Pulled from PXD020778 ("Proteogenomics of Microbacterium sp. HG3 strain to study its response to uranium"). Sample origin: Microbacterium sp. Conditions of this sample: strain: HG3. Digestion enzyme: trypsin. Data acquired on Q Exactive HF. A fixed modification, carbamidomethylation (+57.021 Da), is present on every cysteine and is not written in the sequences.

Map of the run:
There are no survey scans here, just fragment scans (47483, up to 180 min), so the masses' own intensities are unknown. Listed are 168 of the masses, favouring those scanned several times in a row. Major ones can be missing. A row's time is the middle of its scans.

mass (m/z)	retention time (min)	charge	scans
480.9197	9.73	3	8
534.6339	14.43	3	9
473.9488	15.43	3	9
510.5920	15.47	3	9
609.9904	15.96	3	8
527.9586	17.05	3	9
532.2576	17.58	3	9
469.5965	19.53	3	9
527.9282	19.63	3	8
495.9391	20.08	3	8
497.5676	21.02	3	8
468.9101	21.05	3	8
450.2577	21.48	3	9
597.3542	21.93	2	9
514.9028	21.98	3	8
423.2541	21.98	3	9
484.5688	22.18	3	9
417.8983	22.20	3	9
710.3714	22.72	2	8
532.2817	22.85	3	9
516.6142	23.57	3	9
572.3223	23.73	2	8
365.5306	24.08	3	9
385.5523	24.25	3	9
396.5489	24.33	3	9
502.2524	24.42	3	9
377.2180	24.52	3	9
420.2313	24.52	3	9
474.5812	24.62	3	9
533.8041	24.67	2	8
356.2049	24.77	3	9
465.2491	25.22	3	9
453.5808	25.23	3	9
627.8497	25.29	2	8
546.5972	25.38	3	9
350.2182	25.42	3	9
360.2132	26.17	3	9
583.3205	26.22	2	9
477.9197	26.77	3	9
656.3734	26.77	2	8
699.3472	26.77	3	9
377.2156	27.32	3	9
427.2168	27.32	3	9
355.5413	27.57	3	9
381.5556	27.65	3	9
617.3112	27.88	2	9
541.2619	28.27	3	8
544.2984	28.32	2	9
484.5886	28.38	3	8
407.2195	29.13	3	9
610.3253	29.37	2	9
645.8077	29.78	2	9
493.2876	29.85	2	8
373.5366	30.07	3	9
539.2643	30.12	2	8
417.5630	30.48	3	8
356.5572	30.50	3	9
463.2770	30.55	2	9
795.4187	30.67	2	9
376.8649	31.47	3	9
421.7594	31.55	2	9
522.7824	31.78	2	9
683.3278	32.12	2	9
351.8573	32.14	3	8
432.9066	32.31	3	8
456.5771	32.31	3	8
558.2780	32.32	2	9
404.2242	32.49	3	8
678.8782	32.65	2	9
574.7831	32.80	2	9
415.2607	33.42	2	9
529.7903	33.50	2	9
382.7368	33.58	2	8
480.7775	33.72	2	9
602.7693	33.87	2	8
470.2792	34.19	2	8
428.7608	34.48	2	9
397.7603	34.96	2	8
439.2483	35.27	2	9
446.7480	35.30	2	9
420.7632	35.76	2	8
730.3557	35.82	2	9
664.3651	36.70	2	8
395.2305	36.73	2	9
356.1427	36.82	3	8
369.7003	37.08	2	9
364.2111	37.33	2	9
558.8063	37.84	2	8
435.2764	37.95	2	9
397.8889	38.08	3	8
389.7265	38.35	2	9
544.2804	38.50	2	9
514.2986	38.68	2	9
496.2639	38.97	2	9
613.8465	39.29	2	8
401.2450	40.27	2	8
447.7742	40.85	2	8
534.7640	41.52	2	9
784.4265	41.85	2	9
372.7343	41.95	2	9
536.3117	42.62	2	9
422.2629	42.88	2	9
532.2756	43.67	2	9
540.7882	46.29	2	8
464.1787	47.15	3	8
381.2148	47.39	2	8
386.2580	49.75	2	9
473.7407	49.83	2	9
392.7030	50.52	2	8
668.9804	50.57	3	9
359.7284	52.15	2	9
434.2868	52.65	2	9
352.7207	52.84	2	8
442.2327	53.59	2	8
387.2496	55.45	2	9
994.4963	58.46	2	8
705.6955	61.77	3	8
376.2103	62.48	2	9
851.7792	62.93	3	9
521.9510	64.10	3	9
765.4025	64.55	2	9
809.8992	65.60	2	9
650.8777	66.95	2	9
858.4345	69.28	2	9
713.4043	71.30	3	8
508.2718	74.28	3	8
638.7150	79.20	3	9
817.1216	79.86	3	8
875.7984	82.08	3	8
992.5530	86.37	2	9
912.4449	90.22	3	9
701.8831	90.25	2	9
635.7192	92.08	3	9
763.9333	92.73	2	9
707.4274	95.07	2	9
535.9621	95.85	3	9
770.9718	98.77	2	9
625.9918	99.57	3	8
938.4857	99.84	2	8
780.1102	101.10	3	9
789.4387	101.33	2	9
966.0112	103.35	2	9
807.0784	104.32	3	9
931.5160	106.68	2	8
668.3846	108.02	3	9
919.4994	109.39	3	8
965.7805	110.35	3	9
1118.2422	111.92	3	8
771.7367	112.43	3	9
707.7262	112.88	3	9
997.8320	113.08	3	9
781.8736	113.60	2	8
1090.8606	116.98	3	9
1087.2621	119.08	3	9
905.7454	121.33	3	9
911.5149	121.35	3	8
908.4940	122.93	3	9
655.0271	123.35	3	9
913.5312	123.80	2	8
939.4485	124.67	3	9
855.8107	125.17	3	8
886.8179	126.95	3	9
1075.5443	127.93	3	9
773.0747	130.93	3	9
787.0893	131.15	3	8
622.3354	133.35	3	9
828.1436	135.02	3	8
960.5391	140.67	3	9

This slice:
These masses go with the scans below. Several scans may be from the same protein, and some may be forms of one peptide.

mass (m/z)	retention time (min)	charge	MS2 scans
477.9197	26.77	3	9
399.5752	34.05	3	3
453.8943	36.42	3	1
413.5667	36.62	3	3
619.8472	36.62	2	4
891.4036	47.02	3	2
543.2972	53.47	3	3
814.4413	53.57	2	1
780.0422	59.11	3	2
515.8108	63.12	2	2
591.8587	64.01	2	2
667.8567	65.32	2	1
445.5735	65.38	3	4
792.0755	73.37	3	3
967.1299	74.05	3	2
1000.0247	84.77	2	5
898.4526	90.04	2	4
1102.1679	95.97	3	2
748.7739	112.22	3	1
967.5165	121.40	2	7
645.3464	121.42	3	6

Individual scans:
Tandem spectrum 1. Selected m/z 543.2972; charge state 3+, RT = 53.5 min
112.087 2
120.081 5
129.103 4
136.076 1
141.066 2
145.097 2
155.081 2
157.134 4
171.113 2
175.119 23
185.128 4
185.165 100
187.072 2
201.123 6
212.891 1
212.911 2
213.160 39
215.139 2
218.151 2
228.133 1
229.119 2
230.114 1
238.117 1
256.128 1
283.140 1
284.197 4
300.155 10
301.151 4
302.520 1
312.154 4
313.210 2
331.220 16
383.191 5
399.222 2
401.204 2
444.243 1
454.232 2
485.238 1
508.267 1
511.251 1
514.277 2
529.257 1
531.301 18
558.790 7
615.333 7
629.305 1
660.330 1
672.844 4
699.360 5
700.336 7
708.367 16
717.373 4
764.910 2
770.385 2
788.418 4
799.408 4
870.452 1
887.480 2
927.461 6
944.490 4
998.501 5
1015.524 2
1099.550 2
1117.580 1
Fragment assignments: 185.165 (a2), 213.160 (b2), 175.119 (y1), 531.301 (y4), 331.220 (y2), 708.367 (y14^2), 300.155 (internal LAD), 615.333 (y12^2), 700.336 (y6-NH3), 558.790 (y11^2), 201.123 (internal DL-CO), 927.461 (y9-NH3), 998.501 (y10-NH3), 699.360 (y6-H2O), 157.134 (internal LA-CO), 672.844 (y13^2), 717.373 (y6), 799.408 (y7-NH3), 185.128 (internal LA), 944.490 (y9), 301.151 (internal TAGA), 284.197 (b3), 399.222 (b4), 187.072 (internal AD), 171.113 (internal AV), 313.210 (y2-H2O), 764.910 (y15^2), 887.480 (y8), 112.087 (Imm-R-NH3), 514.277 (y4-NH3), 1015.524 (y10), 215.139 (internal LT), 1099.550 (y11-NH3), 401.204 (internal ADLT), 229.119 (internal DL), 228.133 (internal GAV), 629.305 (y5-NH3), 230.114 (internal TAG), 444.243 (y8^2), 508.267 (y10^2), 870.452 (y8-NH3)
Ranking:
- VLADLTAGAVADAERR (confidence 0.99)
From: indole-3-glycerol-phosphate synthase (trpC1, A0A4Y4B577, Microbacterium maritypicum)

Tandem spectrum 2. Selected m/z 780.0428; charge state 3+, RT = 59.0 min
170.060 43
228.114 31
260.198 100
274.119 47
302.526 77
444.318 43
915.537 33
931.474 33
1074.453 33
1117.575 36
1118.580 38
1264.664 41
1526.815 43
Fragment assignments: 260.198 (y2), 274.119 (b2), 444.318 (y4), 1526.815 (y13), 1264.664 (y11), 1118.580 (y10 M+1), 1117.575 (y10), 1074.453 (b9), 915.537 (y8)
Ranking:
- WSNSAHEYVFSDAERDALLK (confidence 0.90)
From: DNA gyrase subunit B (gyrB, A0AAJ5VBE1, Microbacterium maritypicum)

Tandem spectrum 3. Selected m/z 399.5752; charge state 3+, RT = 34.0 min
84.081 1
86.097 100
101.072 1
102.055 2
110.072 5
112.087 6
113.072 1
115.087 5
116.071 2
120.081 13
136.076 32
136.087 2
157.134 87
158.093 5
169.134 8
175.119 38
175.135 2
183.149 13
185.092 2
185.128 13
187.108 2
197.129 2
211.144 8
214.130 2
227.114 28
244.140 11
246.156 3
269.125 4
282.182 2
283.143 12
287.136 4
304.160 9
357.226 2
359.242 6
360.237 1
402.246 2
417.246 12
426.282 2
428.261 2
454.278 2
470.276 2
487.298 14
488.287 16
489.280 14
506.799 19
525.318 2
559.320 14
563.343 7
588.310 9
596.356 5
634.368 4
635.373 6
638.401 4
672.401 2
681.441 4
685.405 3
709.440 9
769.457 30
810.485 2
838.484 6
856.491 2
Fragment assignments: 86.097 (Imm-L/I), 157.134 (a2), 175.119 (y1), 769.457 (y7), 506.799 (y9^2), 488.287 (y4), 559.320 (y5), 185.128 (b2), 183.149 (internal PL-CO), 417.246 (y3), 244.140 (internal SR), 304.160 (y2), 709.440 (b7), 211.144 (internal PL), 563.343 (y10^2), 112.087 (Imm-R-NH3), 158.093 (y1-NH3), 287.136 (y2-NH3), 681.441 (a7), 638.401 (b6), 470.276 (y4-H2O), 454.278 (y8-H2O^2), 357.226 (internal LSR), 102.055 (Imm-E), 525.318 (b5), 282.182 (internal PLA), 672.401 (y6), 428.261 (b4)
Ranking:
- ALSRPLAALER (confidence 0.99)
From: indole-3-glycerol-phosphate synthase (trpC1, A0A4Y4B577, Microbacterium maritypicum)

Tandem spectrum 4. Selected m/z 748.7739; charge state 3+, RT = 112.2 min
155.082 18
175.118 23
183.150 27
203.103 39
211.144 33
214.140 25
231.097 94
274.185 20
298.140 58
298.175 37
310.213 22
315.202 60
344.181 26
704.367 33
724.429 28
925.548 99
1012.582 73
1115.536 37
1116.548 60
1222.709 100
Fragment assignments: 1222.709 (y12), 925.548 (y9), 231.097 (b2), 1012.582 (y10), 203.103 (a2), 298.175 (internal PLS), 211.144 (internal PL), 724.429 (b7), 183.150 (internal PL-CO), 344.181 (b3), 214.140 (y4-NH3^2), 175.118 (y1), 310.213 (internal PVL), 274.185 (y2)
Ranking:
- TELAPVLVGAAPLSPADVVAVVR (confidence 0.90)
From: Histidine ammonia-lyase (hutH, A0AAJ6ANP9, Microbacterium maritypicum)

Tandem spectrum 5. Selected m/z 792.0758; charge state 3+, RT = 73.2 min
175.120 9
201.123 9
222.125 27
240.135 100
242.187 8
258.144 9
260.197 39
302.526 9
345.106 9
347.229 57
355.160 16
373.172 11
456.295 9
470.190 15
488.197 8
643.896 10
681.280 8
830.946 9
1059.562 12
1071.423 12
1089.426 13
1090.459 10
Fragment assignments: 240.135 (b2-H2O), 347.229 (y3), 260.197 (y2), 355.160 (b3-H2O), 470.190 (b4-H2O), 1089.426 (b10), 1071.423 (b10-H2O), 373.172 (b3), 201.123 (internal LS), 258.144 (b2), 345.106 (internal DDN), 488.197 (b4), 242.187 (y2-H2O)
Ranking:
- EKDDNLSGDDVREGLTAVISIK (confidence 0.90)
From: DNA gyrase subunit B (gyrB, A0AAJ5VBE1, Microbacterium maritypicum)

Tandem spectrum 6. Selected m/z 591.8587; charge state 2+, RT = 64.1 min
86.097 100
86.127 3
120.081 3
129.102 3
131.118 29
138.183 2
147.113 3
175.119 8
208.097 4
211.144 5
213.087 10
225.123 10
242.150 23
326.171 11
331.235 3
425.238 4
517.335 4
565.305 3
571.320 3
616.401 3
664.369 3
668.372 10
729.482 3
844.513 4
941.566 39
Fragment assignments: 86.097 (Imm-L/I), 941.566 (y9), 242.150 (b2), 326.171 (internal PDL), 225.123 (b2-NH3), 213.087 (internal PD), 517.335 (y5), 425.238 (internal PDLV), 844.513 (y8), 129.102 (y1-H2O), 147.113 (y1), 616.401 (y6), 729.482 (y7), 331.235 (y3)
Ranking:
- IQPDLVSVAIK (confidence 0.99)
From: acetyl-CoA C-acyltransferase (fadA_1, A0A4Y3QKL7, Microbacterium testaceum)

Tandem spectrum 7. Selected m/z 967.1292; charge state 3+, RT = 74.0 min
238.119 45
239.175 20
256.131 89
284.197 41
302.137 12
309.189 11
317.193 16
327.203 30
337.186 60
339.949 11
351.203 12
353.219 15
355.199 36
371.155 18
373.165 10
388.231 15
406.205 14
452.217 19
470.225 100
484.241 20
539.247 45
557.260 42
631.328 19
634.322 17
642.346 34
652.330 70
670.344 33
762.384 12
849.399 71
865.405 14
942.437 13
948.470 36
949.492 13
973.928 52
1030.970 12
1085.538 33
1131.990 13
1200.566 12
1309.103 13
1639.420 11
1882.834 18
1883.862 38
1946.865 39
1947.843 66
Fragment assignments: 470.225 (internal PASVD), 256.131 (internal PAS), 849.399 (y8), 973.928 (y18^2), 238.119 (internal PAS-H2O), 557.260 (internal PASVDS), 284.197 (b3), 1946.865 (y18), 355.199 (internal VPAS), 948.470 (y9), 1085.538 (y10), 631.328 (y6), 317.193 (y3), 388.231 (y4), 302.137 (internal SVD), 762.384 (y7), 1200.566 (y11)
Ranking:
- LAVPASVDSIPSSAM(ox)QEDHVSMGWAAAR (confidence 0.90)
From: Histidine ammonia-lyase (hutH, A0AAJ6ANP9, Microbacterium maritypicum)

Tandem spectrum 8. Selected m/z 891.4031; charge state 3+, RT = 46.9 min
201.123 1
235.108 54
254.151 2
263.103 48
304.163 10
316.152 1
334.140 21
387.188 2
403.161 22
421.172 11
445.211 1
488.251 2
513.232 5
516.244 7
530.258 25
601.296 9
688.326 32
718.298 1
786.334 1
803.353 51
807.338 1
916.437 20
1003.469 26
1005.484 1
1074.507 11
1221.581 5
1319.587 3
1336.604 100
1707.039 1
Fragment assignments: nothing assigned
Ranking: unknown

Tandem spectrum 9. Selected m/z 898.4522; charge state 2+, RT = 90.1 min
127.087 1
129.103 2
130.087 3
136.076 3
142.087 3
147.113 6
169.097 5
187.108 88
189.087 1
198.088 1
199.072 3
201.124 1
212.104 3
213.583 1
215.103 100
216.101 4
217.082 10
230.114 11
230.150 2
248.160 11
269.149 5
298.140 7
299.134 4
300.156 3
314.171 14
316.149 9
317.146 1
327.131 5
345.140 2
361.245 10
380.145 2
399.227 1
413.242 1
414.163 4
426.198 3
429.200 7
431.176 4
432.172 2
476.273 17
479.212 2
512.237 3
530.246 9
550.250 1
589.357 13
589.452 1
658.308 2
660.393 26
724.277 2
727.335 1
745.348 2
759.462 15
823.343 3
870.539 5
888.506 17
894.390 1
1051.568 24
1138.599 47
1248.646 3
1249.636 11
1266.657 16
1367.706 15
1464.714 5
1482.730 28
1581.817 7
Fragment assignments: 215.103 (b2), 187.108 (a2), 1138.599 (y10), 1482.730 (y13), 660.393 (y6), 1051.568 (y9), 476.273 (y4), 888.506 (y8), 1266.657 (y11), 1367.706 (y12), 759.462 (y7), 314.171 (b3), 589.357 (y5), 1249.636 (y11-NH3), 248.160 (y2), 230.114 (internal TQ), 361.245 (y3), 217.082 (internal DT), 316.149 (internal VDT), 530.246 (b5), 298.140 (internal VDT-H2O), 429.200 (b4), 147.113 (y1), 1464.714 (y13-H2O), 327.131 (internal DTQ-H2O), 299.134 (internal TQS-H2O), 512.237 (b5-H2O), 130.087 (y1-NH3), 199.072 (internal DT-H2O), 136.076 (Imm-Y), 300.156 (internal EVA), 212.104 (internal TQ-H2O), 1248.646 (y11-H2O), 129.103 (y1-H2O), 432.172 (internal DTQS), 345.140 (internal DTQ), 479.212 (internal SYEV), 658.308 (b6), 380.145 (internal SYE), 230.150 (y2-H2O), 189.087 (internal DT-CO), 399.227 (internal VALD), 413.242 (internal EVAL), 317.146 (internal TQS)
Ranking:
- DVVDTQSYEVALDLTK (confidence 0.99)

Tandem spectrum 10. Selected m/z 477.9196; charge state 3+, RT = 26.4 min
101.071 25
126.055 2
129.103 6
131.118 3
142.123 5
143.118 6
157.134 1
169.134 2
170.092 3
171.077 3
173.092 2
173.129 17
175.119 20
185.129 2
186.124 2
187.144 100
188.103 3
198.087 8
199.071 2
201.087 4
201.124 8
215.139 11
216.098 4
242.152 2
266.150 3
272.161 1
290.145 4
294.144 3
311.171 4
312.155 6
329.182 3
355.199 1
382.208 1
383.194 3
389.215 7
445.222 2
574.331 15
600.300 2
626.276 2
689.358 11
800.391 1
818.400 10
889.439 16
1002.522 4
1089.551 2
Fragment assignments: 187.144 (a2), 101.071 (Imm-Q), 175.119 (y1), 173.129 (internal SL-CO), 889.439 (y8), 574.331 (y5), 689.358 (y6), 215.139 (b2), 818.400 (y7), 198.087 (internal QS-H2O), 201.124 (internal SL), 389.215 (y3), 216.098 (internal QS), 1002.522 (y9), 311.171 (internal LQS-H2O), 290.145 (y2), 201.087 (internal AE), 329.182 (internal LQS), 188.103 (internal QS-CO), 445.222 (y8^2), 173.092 (internal AE-CO), 600.300 (y11-H2O^2), 1089.551 (y10), 185.129 (internal LA), 186.124 (internal GK), 242.152 (internal LQ), 800.391 (y7-H2O), 157.134 (internal LA-CO), 272.161 (internal SLA)
Ranking:
- TLQSLAEDGKVDR (confidence 0.99)

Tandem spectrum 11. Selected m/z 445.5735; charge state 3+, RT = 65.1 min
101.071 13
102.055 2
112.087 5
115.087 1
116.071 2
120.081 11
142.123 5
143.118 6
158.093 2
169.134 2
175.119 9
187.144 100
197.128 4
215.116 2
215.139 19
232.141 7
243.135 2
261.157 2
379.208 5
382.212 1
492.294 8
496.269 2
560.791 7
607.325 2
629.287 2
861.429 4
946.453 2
Fragment assignments: 187.144 (a2), 215.139 (b2), 120.081 (Imm-F), 175.119 (y1), 492.294 (y4), 560.791 (y9^2), 232.141 (y2), 379.208 (y3), 112.087 (Imm-R-NH3), 861.429 (y7-NH3), 197.128 (b2-H2O), 215.116 (y2-NH3), 607.325 (y5), 158.093 (y1-NH3), 496.269 (y8^2), 243.135 (internal LE), 102.055 (Imm-E), 382.212 (y6^2)
Ranking:
- TLELDRDLFGR (confidence 0.99)
From: indole-3-glycerol-phosphate synthase (trpC1, A0A4Y4B577, Microbacterium maritypicum)

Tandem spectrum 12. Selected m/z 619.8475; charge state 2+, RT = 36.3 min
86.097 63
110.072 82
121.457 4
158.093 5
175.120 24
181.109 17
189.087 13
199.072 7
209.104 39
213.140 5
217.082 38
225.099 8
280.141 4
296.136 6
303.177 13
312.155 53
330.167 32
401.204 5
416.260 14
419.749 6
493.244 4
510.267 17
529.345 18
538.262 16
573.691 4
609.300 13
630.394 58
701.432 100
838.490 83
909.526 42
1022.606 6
Fragment assignments: 701.432 (y7), 838.490 (y8), 110.072 (Imm-H), 86.097 (Imm-L/I), 630.394 (y6), 312.155 (b3-H2O), 909.526 (y9), 209.104 (internal AH), 217.082 (b2), 330.167 (b3), 175.120 (y1), 529.345 (y5), 510.267 (a5), 181.109 (internal AH-CO), 538.262 (b5), 416.260 (y4), 189.087 (a2), 609.300 (b6), 303.177 (y3), 199.072 (b2-H2O), 419.749 (y8^2), 1022.606 (y10), 158.093 (y1-NH3), 401.204 (b4), 280.141 (internal AHA)
Ranking:
- DTLAHATLIAGR (confidence 0.99)
From: Histidine ammonia-lyase (hutH, A0AAJ6ANP9, Microbacterium maritypicum)

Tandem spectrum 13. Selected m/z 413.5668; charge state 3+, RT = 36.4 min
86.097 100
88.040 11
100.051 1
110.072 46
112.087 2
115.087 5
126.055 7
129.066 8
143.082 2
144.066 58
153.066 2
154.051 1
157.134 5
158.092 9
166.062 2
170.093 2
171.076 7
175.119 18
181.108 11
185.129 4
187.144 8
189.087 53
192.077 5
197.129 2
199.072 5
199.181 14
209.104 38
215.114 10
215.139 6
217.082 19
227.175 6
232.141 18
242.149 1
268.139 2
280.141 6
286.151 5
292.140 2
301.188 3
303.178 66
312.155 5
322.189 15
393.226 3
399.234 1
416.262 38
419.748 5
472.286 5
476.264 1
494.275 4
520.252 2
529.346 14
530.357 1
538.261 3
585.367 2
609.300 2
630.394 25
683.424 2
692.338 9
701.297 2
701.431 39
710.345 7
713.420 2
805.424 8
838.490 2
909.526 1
Same neutral mass as scan 12, in a different charge state and at about the same time. Shared peaks include scan 12's y3, y4, y5, y6, y7, y8, y8^2 and y9.
Fragment assignments: 86.097 (Imm-L/I), 303.178 (y3), 189.087 (a2), 110.072 (Imm-H), 701.431 (y7), 416.262 (y4), 209.104 (internal AH), 630.394 (y6), 217.082 (b2), 175.119 (y1), 232.141 (y2), 322.189 (internal LAH), 529.346 (y5), 199.181 (internal LI-CO), 181.108 (internal AH-CO), 88.040 (a1), 215.114 (y2-NH3), 158.092 (y1-NH3), 692.338 (b7-H2O), 805.424 (b8-H2O), 187.144 (internal TL-CO), 129.066 (internal AG), 710.345 (b7), 280.141 (internal AHA), 215.139 (internal TL), 227.175 (internal LI), 199.072 (b2-H2O), 286.151 (y3-NH3), 157.134 (internal LA-CO), 419.748 (y8^2), 312.155 (b3-H2O), 185.129 (internal LA), 393.226 (internal LAHA), 538.261 (b5), 609.300 (b6), 520.252 (b5-H2O), 838.490 (y8), 683.424 (y7-H2O), 197.129 (internal TL-H2O), 112.087 (Imm-R-NH3), 242.149 (internal IAG), 909.526 (y9), 399.234 (y4-NH3)
Ranking:
- DTLAHATLIAGR (confidence 0.99)
From: Histidine ammonia-lyase (hutH, A0AAJ6ANP9, Microbacterium maritypicum)

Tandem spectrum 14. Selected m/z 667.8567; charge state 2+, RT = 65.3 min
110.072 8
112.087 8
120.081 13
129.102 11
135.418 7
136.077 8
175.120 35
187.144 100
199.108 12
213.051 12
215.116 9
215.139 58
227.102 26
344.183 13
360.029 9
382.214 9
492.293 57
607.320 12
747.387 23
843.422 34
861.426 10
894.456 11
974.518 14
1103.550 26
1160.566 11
Same neutral mass as scan 11, at another charge and at about the same time. The peaks in common include scan 11's b2, y1, y4, y5 and y6^2.
Fragment assignments: 187.144 (a2), 215.139 (b2), 492.293 (y4), 175.120 (y1), 843.422 (b7), 1103.550 (y9-NH3), 120.081 (Imm-F), 344.183 (b3), 607.320 (y5), 861.426 (y7-NH3), 215.116 (y2-NH3), 382.214 (y6^2), 112.087 (Imm-R-NH3)
Ranking:
- TLELDRDLFGR (confidence 0.99)
From: indole-3-glycerol-phosphate synthase (trpC1, A0A4Y4B577, Microbacterium maritypicum)

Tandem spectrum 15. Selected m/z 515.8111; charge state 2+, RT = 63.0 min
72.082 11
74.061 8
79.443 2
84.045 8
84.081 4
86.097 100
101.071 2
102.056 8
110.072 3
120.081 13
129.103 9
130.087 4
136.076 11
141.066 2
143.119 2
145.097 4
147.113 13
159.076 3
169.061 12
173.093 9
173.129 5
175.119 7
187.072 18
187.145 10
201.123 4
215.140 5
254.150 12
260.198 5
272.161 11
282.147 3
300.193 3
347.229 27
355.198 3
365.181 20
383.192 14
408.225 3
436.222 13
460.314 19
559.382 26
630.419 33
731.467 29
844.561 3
Fragment assignments: 86.097 (Imm-L/I), 630.419 (y6), 731.467 (y7), 347.229 (y3), 559.382 (y5), 460.314 (y4), 187.072 (b2), 383.192 (b4-H2O), 147.113 (y1), 169.061 (b2-H2O), 72.082 (Imm-V), 272.161 (a3), 187.145 (internal LT-CO), 129.103 (y1-H2O), 173.093 (internal TA), 102.056 (a1), 74.061 (Imm-T), 84.045 (Imm-E-H2O), 260.198 (y2), 173.129 (internal IS-CO), 215.140 (internal LT), 130.087 (y1-NH3), 84.081 (Imm-K-NH3), 201.123 (internal IS), 145.097 (internal TA-CO), 300.193 (internal VIS), 159.076 (a2), 282.147 (b3-H2O)
Ranking:
- EGLTAVISIK (confidence 0.99)
From: DNA gyrase subunit B (gyrB, A0AAJ5VBE1, Microbacterium maritypicum)

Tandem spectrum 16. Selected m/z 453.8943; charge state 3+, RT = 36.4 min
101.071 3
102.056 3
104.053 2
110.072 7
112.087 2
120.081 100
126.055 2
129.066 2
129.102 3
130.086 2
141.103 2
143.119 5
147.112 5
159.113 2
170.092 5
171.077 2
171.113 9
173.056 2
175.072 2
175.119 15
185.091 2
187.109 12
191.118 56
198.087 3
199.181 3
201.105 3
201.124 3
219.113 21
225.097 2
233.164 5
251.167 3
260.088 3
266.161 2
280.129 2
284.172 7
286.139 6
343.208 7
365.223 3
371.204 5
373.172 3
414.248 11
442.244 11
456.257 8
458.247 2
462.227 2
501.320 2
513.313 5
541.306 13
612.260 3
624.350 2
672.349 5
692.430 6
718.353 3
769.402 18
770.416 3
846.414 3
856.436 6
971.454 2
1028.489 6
Fragment assignments: 120.081 (Imm-F), 191.118 (a2), 219.113 (b2), 769.402 (y7), 541.306 (y5), 442.244 (y4), 171.113 (internal LG), 110.072 (Imm-H), 284.172 (y2), 856.436 (y8), 1028.489 (y10), 286.139 (internal LGD), 371.204 (y3), 672.349 (y6), 147.112 (y1), 143.119 (internal LG-CO), 129.102 (y1-H2O), 260.088 (internal GDS), 373.172 (internal LGDS), 201.105 (b2-H2O), 225.097 (internal SH), 266.161 (y2-H2O), 130.086 (y1-NH3), 173.056 (internal GD), 104.053 (Imm-M), 971.454 (y9), 185.091 (internal SP)
Ranking:
- AFLGDSPMVASHK (confidence 0.99)
From: Histidine ammonia-lyase (hutH, A0AAJ6ANP9, Microbacterium maritypicum)
Likely interfering peptide: RGLEFDQVAPAR, charge 3, m/z 453.58; its peaks: 175.119 (y1), 343.208 (y3), 414.248 (y4), 456.257 (b4), 513.313 (y5), 718.353 (b6), 846.414 (b7)

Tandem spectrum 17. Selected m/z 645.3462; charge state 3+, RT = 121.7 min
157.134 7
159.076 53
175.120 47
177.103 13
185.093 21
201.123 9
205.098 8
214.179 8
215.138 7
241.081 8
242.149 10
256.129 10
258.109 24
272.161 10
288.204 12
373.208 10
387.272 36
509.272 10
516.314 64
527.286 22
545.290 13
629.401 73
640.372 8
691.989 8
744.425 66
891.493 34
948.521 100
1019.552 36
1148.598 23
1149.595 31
Fragment assignments: 948.521 (y8), 629.401 (y5), 744.425 (y6), 516.314 (y4), 159.076 (b2), 175.120 (y1), 1019.552 (y9), 387.272 (y3), 891.493 (y7), 1149.595 (y10 M+1), 258.109 (internal QE), 1148.598 (y10), 527.286 (b6-H2O), 545.290 (b6), 177.103 (internal GF-CO), 288.204 (y2), 242.149 (internal LQ), 272.161 (b3), 373.208 (b4), 205.098 (internal GF), 640.372 (b7-H2O), 215.138 (internal LT)
Ranking:
- SALTTALQEAGFDIEVLR (confidence 0.99)

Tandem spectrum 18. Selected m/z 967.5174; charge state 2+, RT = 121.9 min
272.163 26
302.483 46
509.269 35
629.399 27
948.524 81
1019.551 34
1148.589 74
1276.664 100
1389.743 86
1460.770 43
The same neutral mass as scan 17, at another charge and at about the same time. Recurring here: that scan's b3, y5, y8, y9 and y10.
Fragment assignments: 1276.664 (y11), 1389.743 (y12), 948.524 (y8), 1148.589 (y10), 1460.770 (y13), 1019.551 (y9), 629.399 (y5), 272.163 (b3)
Ranking:
- SALTTALQEAGFDIEVLR (confidence 0.90)

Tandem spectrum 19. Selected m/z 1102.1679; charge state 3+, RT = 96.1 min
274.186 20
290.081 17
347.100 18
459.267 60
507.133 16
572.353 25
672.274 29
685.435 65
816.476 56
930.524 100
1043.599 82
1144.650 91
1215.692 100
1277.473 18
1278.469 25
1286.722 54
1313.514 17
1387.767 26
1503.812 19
Fragment assignments: 930.524 (y8), 1215.692 (y11), 1144.650 (y10), 1043.599 (y9), 685.435 (y6), 459.267 (y4), 816.476 (y7), 1286.722 (y12), 1387.767 (y13), 572.353 (y5), 1278.469 (b11 M+1), 274.186 (y2), 347.100 (b3), 1277.473 (b11), 290.081 (internal CE), 507.133 (b4)
Ranking:
- GCECVGYQAHDPQGNEDTAATLNMLINAVR (confidence 0.90)

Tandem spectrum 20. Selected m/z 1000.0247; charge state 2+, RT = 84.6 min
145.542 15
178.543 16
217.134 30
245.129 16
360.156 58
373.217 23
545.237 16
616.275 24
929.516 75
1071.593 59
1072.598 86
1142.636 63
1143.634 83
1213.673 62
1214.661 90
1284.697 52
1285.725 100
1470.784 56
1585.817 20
Fragment assignments: 1143.634 (y12 M+1), 929.516 (y9), 1142.636 (y12), 1213.673 (y13), 1071.593 (y11), 360.156 (internal PFD), 1284.697 (y14), 616.275 (internal PFDGQA), 373.217 (y3), 545.237 (internal PFDGQ)
Ranking:
- VAPFDGQAAAAAGPFLAAPTR (confidence 0.90)

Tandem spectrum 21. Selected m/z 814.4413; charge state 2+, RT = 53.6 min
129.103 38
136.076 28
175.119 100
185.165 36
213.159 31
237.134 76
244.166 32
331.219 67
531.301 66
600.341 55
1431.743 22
The same neutral mass as scan 1, at another charge and at about the same time. Shared peaks include that scan's b2, y1, y2 and y4.
Fragment assignments: 175.119 (y1), 331.219 (y2), 531.301 (y4), 185.165 (a2), 213.159 (b2)
Ranking:
- VLADLTAGAVADAERR (confidence 0.90)
From: indole-3-glycerol-phosphate synthase (trpC1, A0A4Y4B577, Microbacterium maritypicum)

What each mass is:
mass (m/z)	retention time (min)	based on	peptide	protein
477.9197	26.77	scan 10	TLQSLAEDGKVDR	-
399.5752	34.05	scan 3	ALSRPLAALER	trpC1
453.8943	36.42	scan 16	AFLGDSPMVASHK	hutH
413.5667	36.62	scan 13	DTLAHATLIAGR	hutH
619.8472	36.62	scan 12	DTLAHATLIAGR	hutH
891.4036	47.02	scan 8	not assigned	-
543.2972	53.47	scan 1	VLADLTAGAVADAERR	trpC1
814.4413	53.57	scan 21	VLADLTAGAVADAERR	trpC1
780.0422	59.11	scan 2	WSNSAHEYVFSDAERDALLK	gyrB
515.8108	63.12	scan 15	EGLTAVISIK	gyrB
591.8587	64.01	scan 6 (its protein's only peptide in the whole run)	IQPDLVSVAIK	acetyl-CoA C-acyltransferase (A0A4Y3QKL7) (rests on one peptide)
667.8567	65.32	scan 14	TLELDRDLFGR	trpC1
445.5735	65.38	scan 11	TLELDRDLFGR	trpC1
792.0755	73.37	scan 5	EKDDNLSGDDVREGLTAVISIK	gyrB
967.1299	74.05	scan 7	LAVPASVDSIPSSAM(ox)QEDHVSMGWAAAR	hutH
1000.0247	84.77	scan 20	VAPFDGQAAAAAGPFLAAPTR	-
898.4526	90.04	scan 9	DVVDTQSYEVALDLTK	-
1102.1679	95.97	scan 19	GCECVGYQAHDPQGNEDTAATLNMLINAVR	-
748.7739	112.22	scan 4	TELAPVLVGAAPLSPADVVAVVR	hutH
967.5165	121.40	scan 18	SALTTALQEAGFDIEVLR	-
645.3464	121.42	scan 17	SALTTALQEAGFDIEVLR	-

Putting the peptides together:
- Scans 1, 3, 11, 14 and 21: 3 peptides of indole-3-glycerol-phosphate synthase (trpC1, A0A4Y4B577, Microbacterium maritypicum). These scans cover residues 2-28 and 192-202 of its 257 residues.
- Scans 2, 5 and 15: 3 peptides of DNA gyrase subunit B (gyrB, A0AAJ5VBE1, Microbacterium maritypicum). These scans cover residues 354-375 and 587-606 of its 689 residues.
- Scans 4, 7, 12, 13 and 16: 4 peptides of Histidine ammonia-lyase (hutH, A0AAJ6ANP9, Microbacterium maritypicum). These scans cover residues 2-24, 263-275, 300-311 and 404-431 of its 513 residues.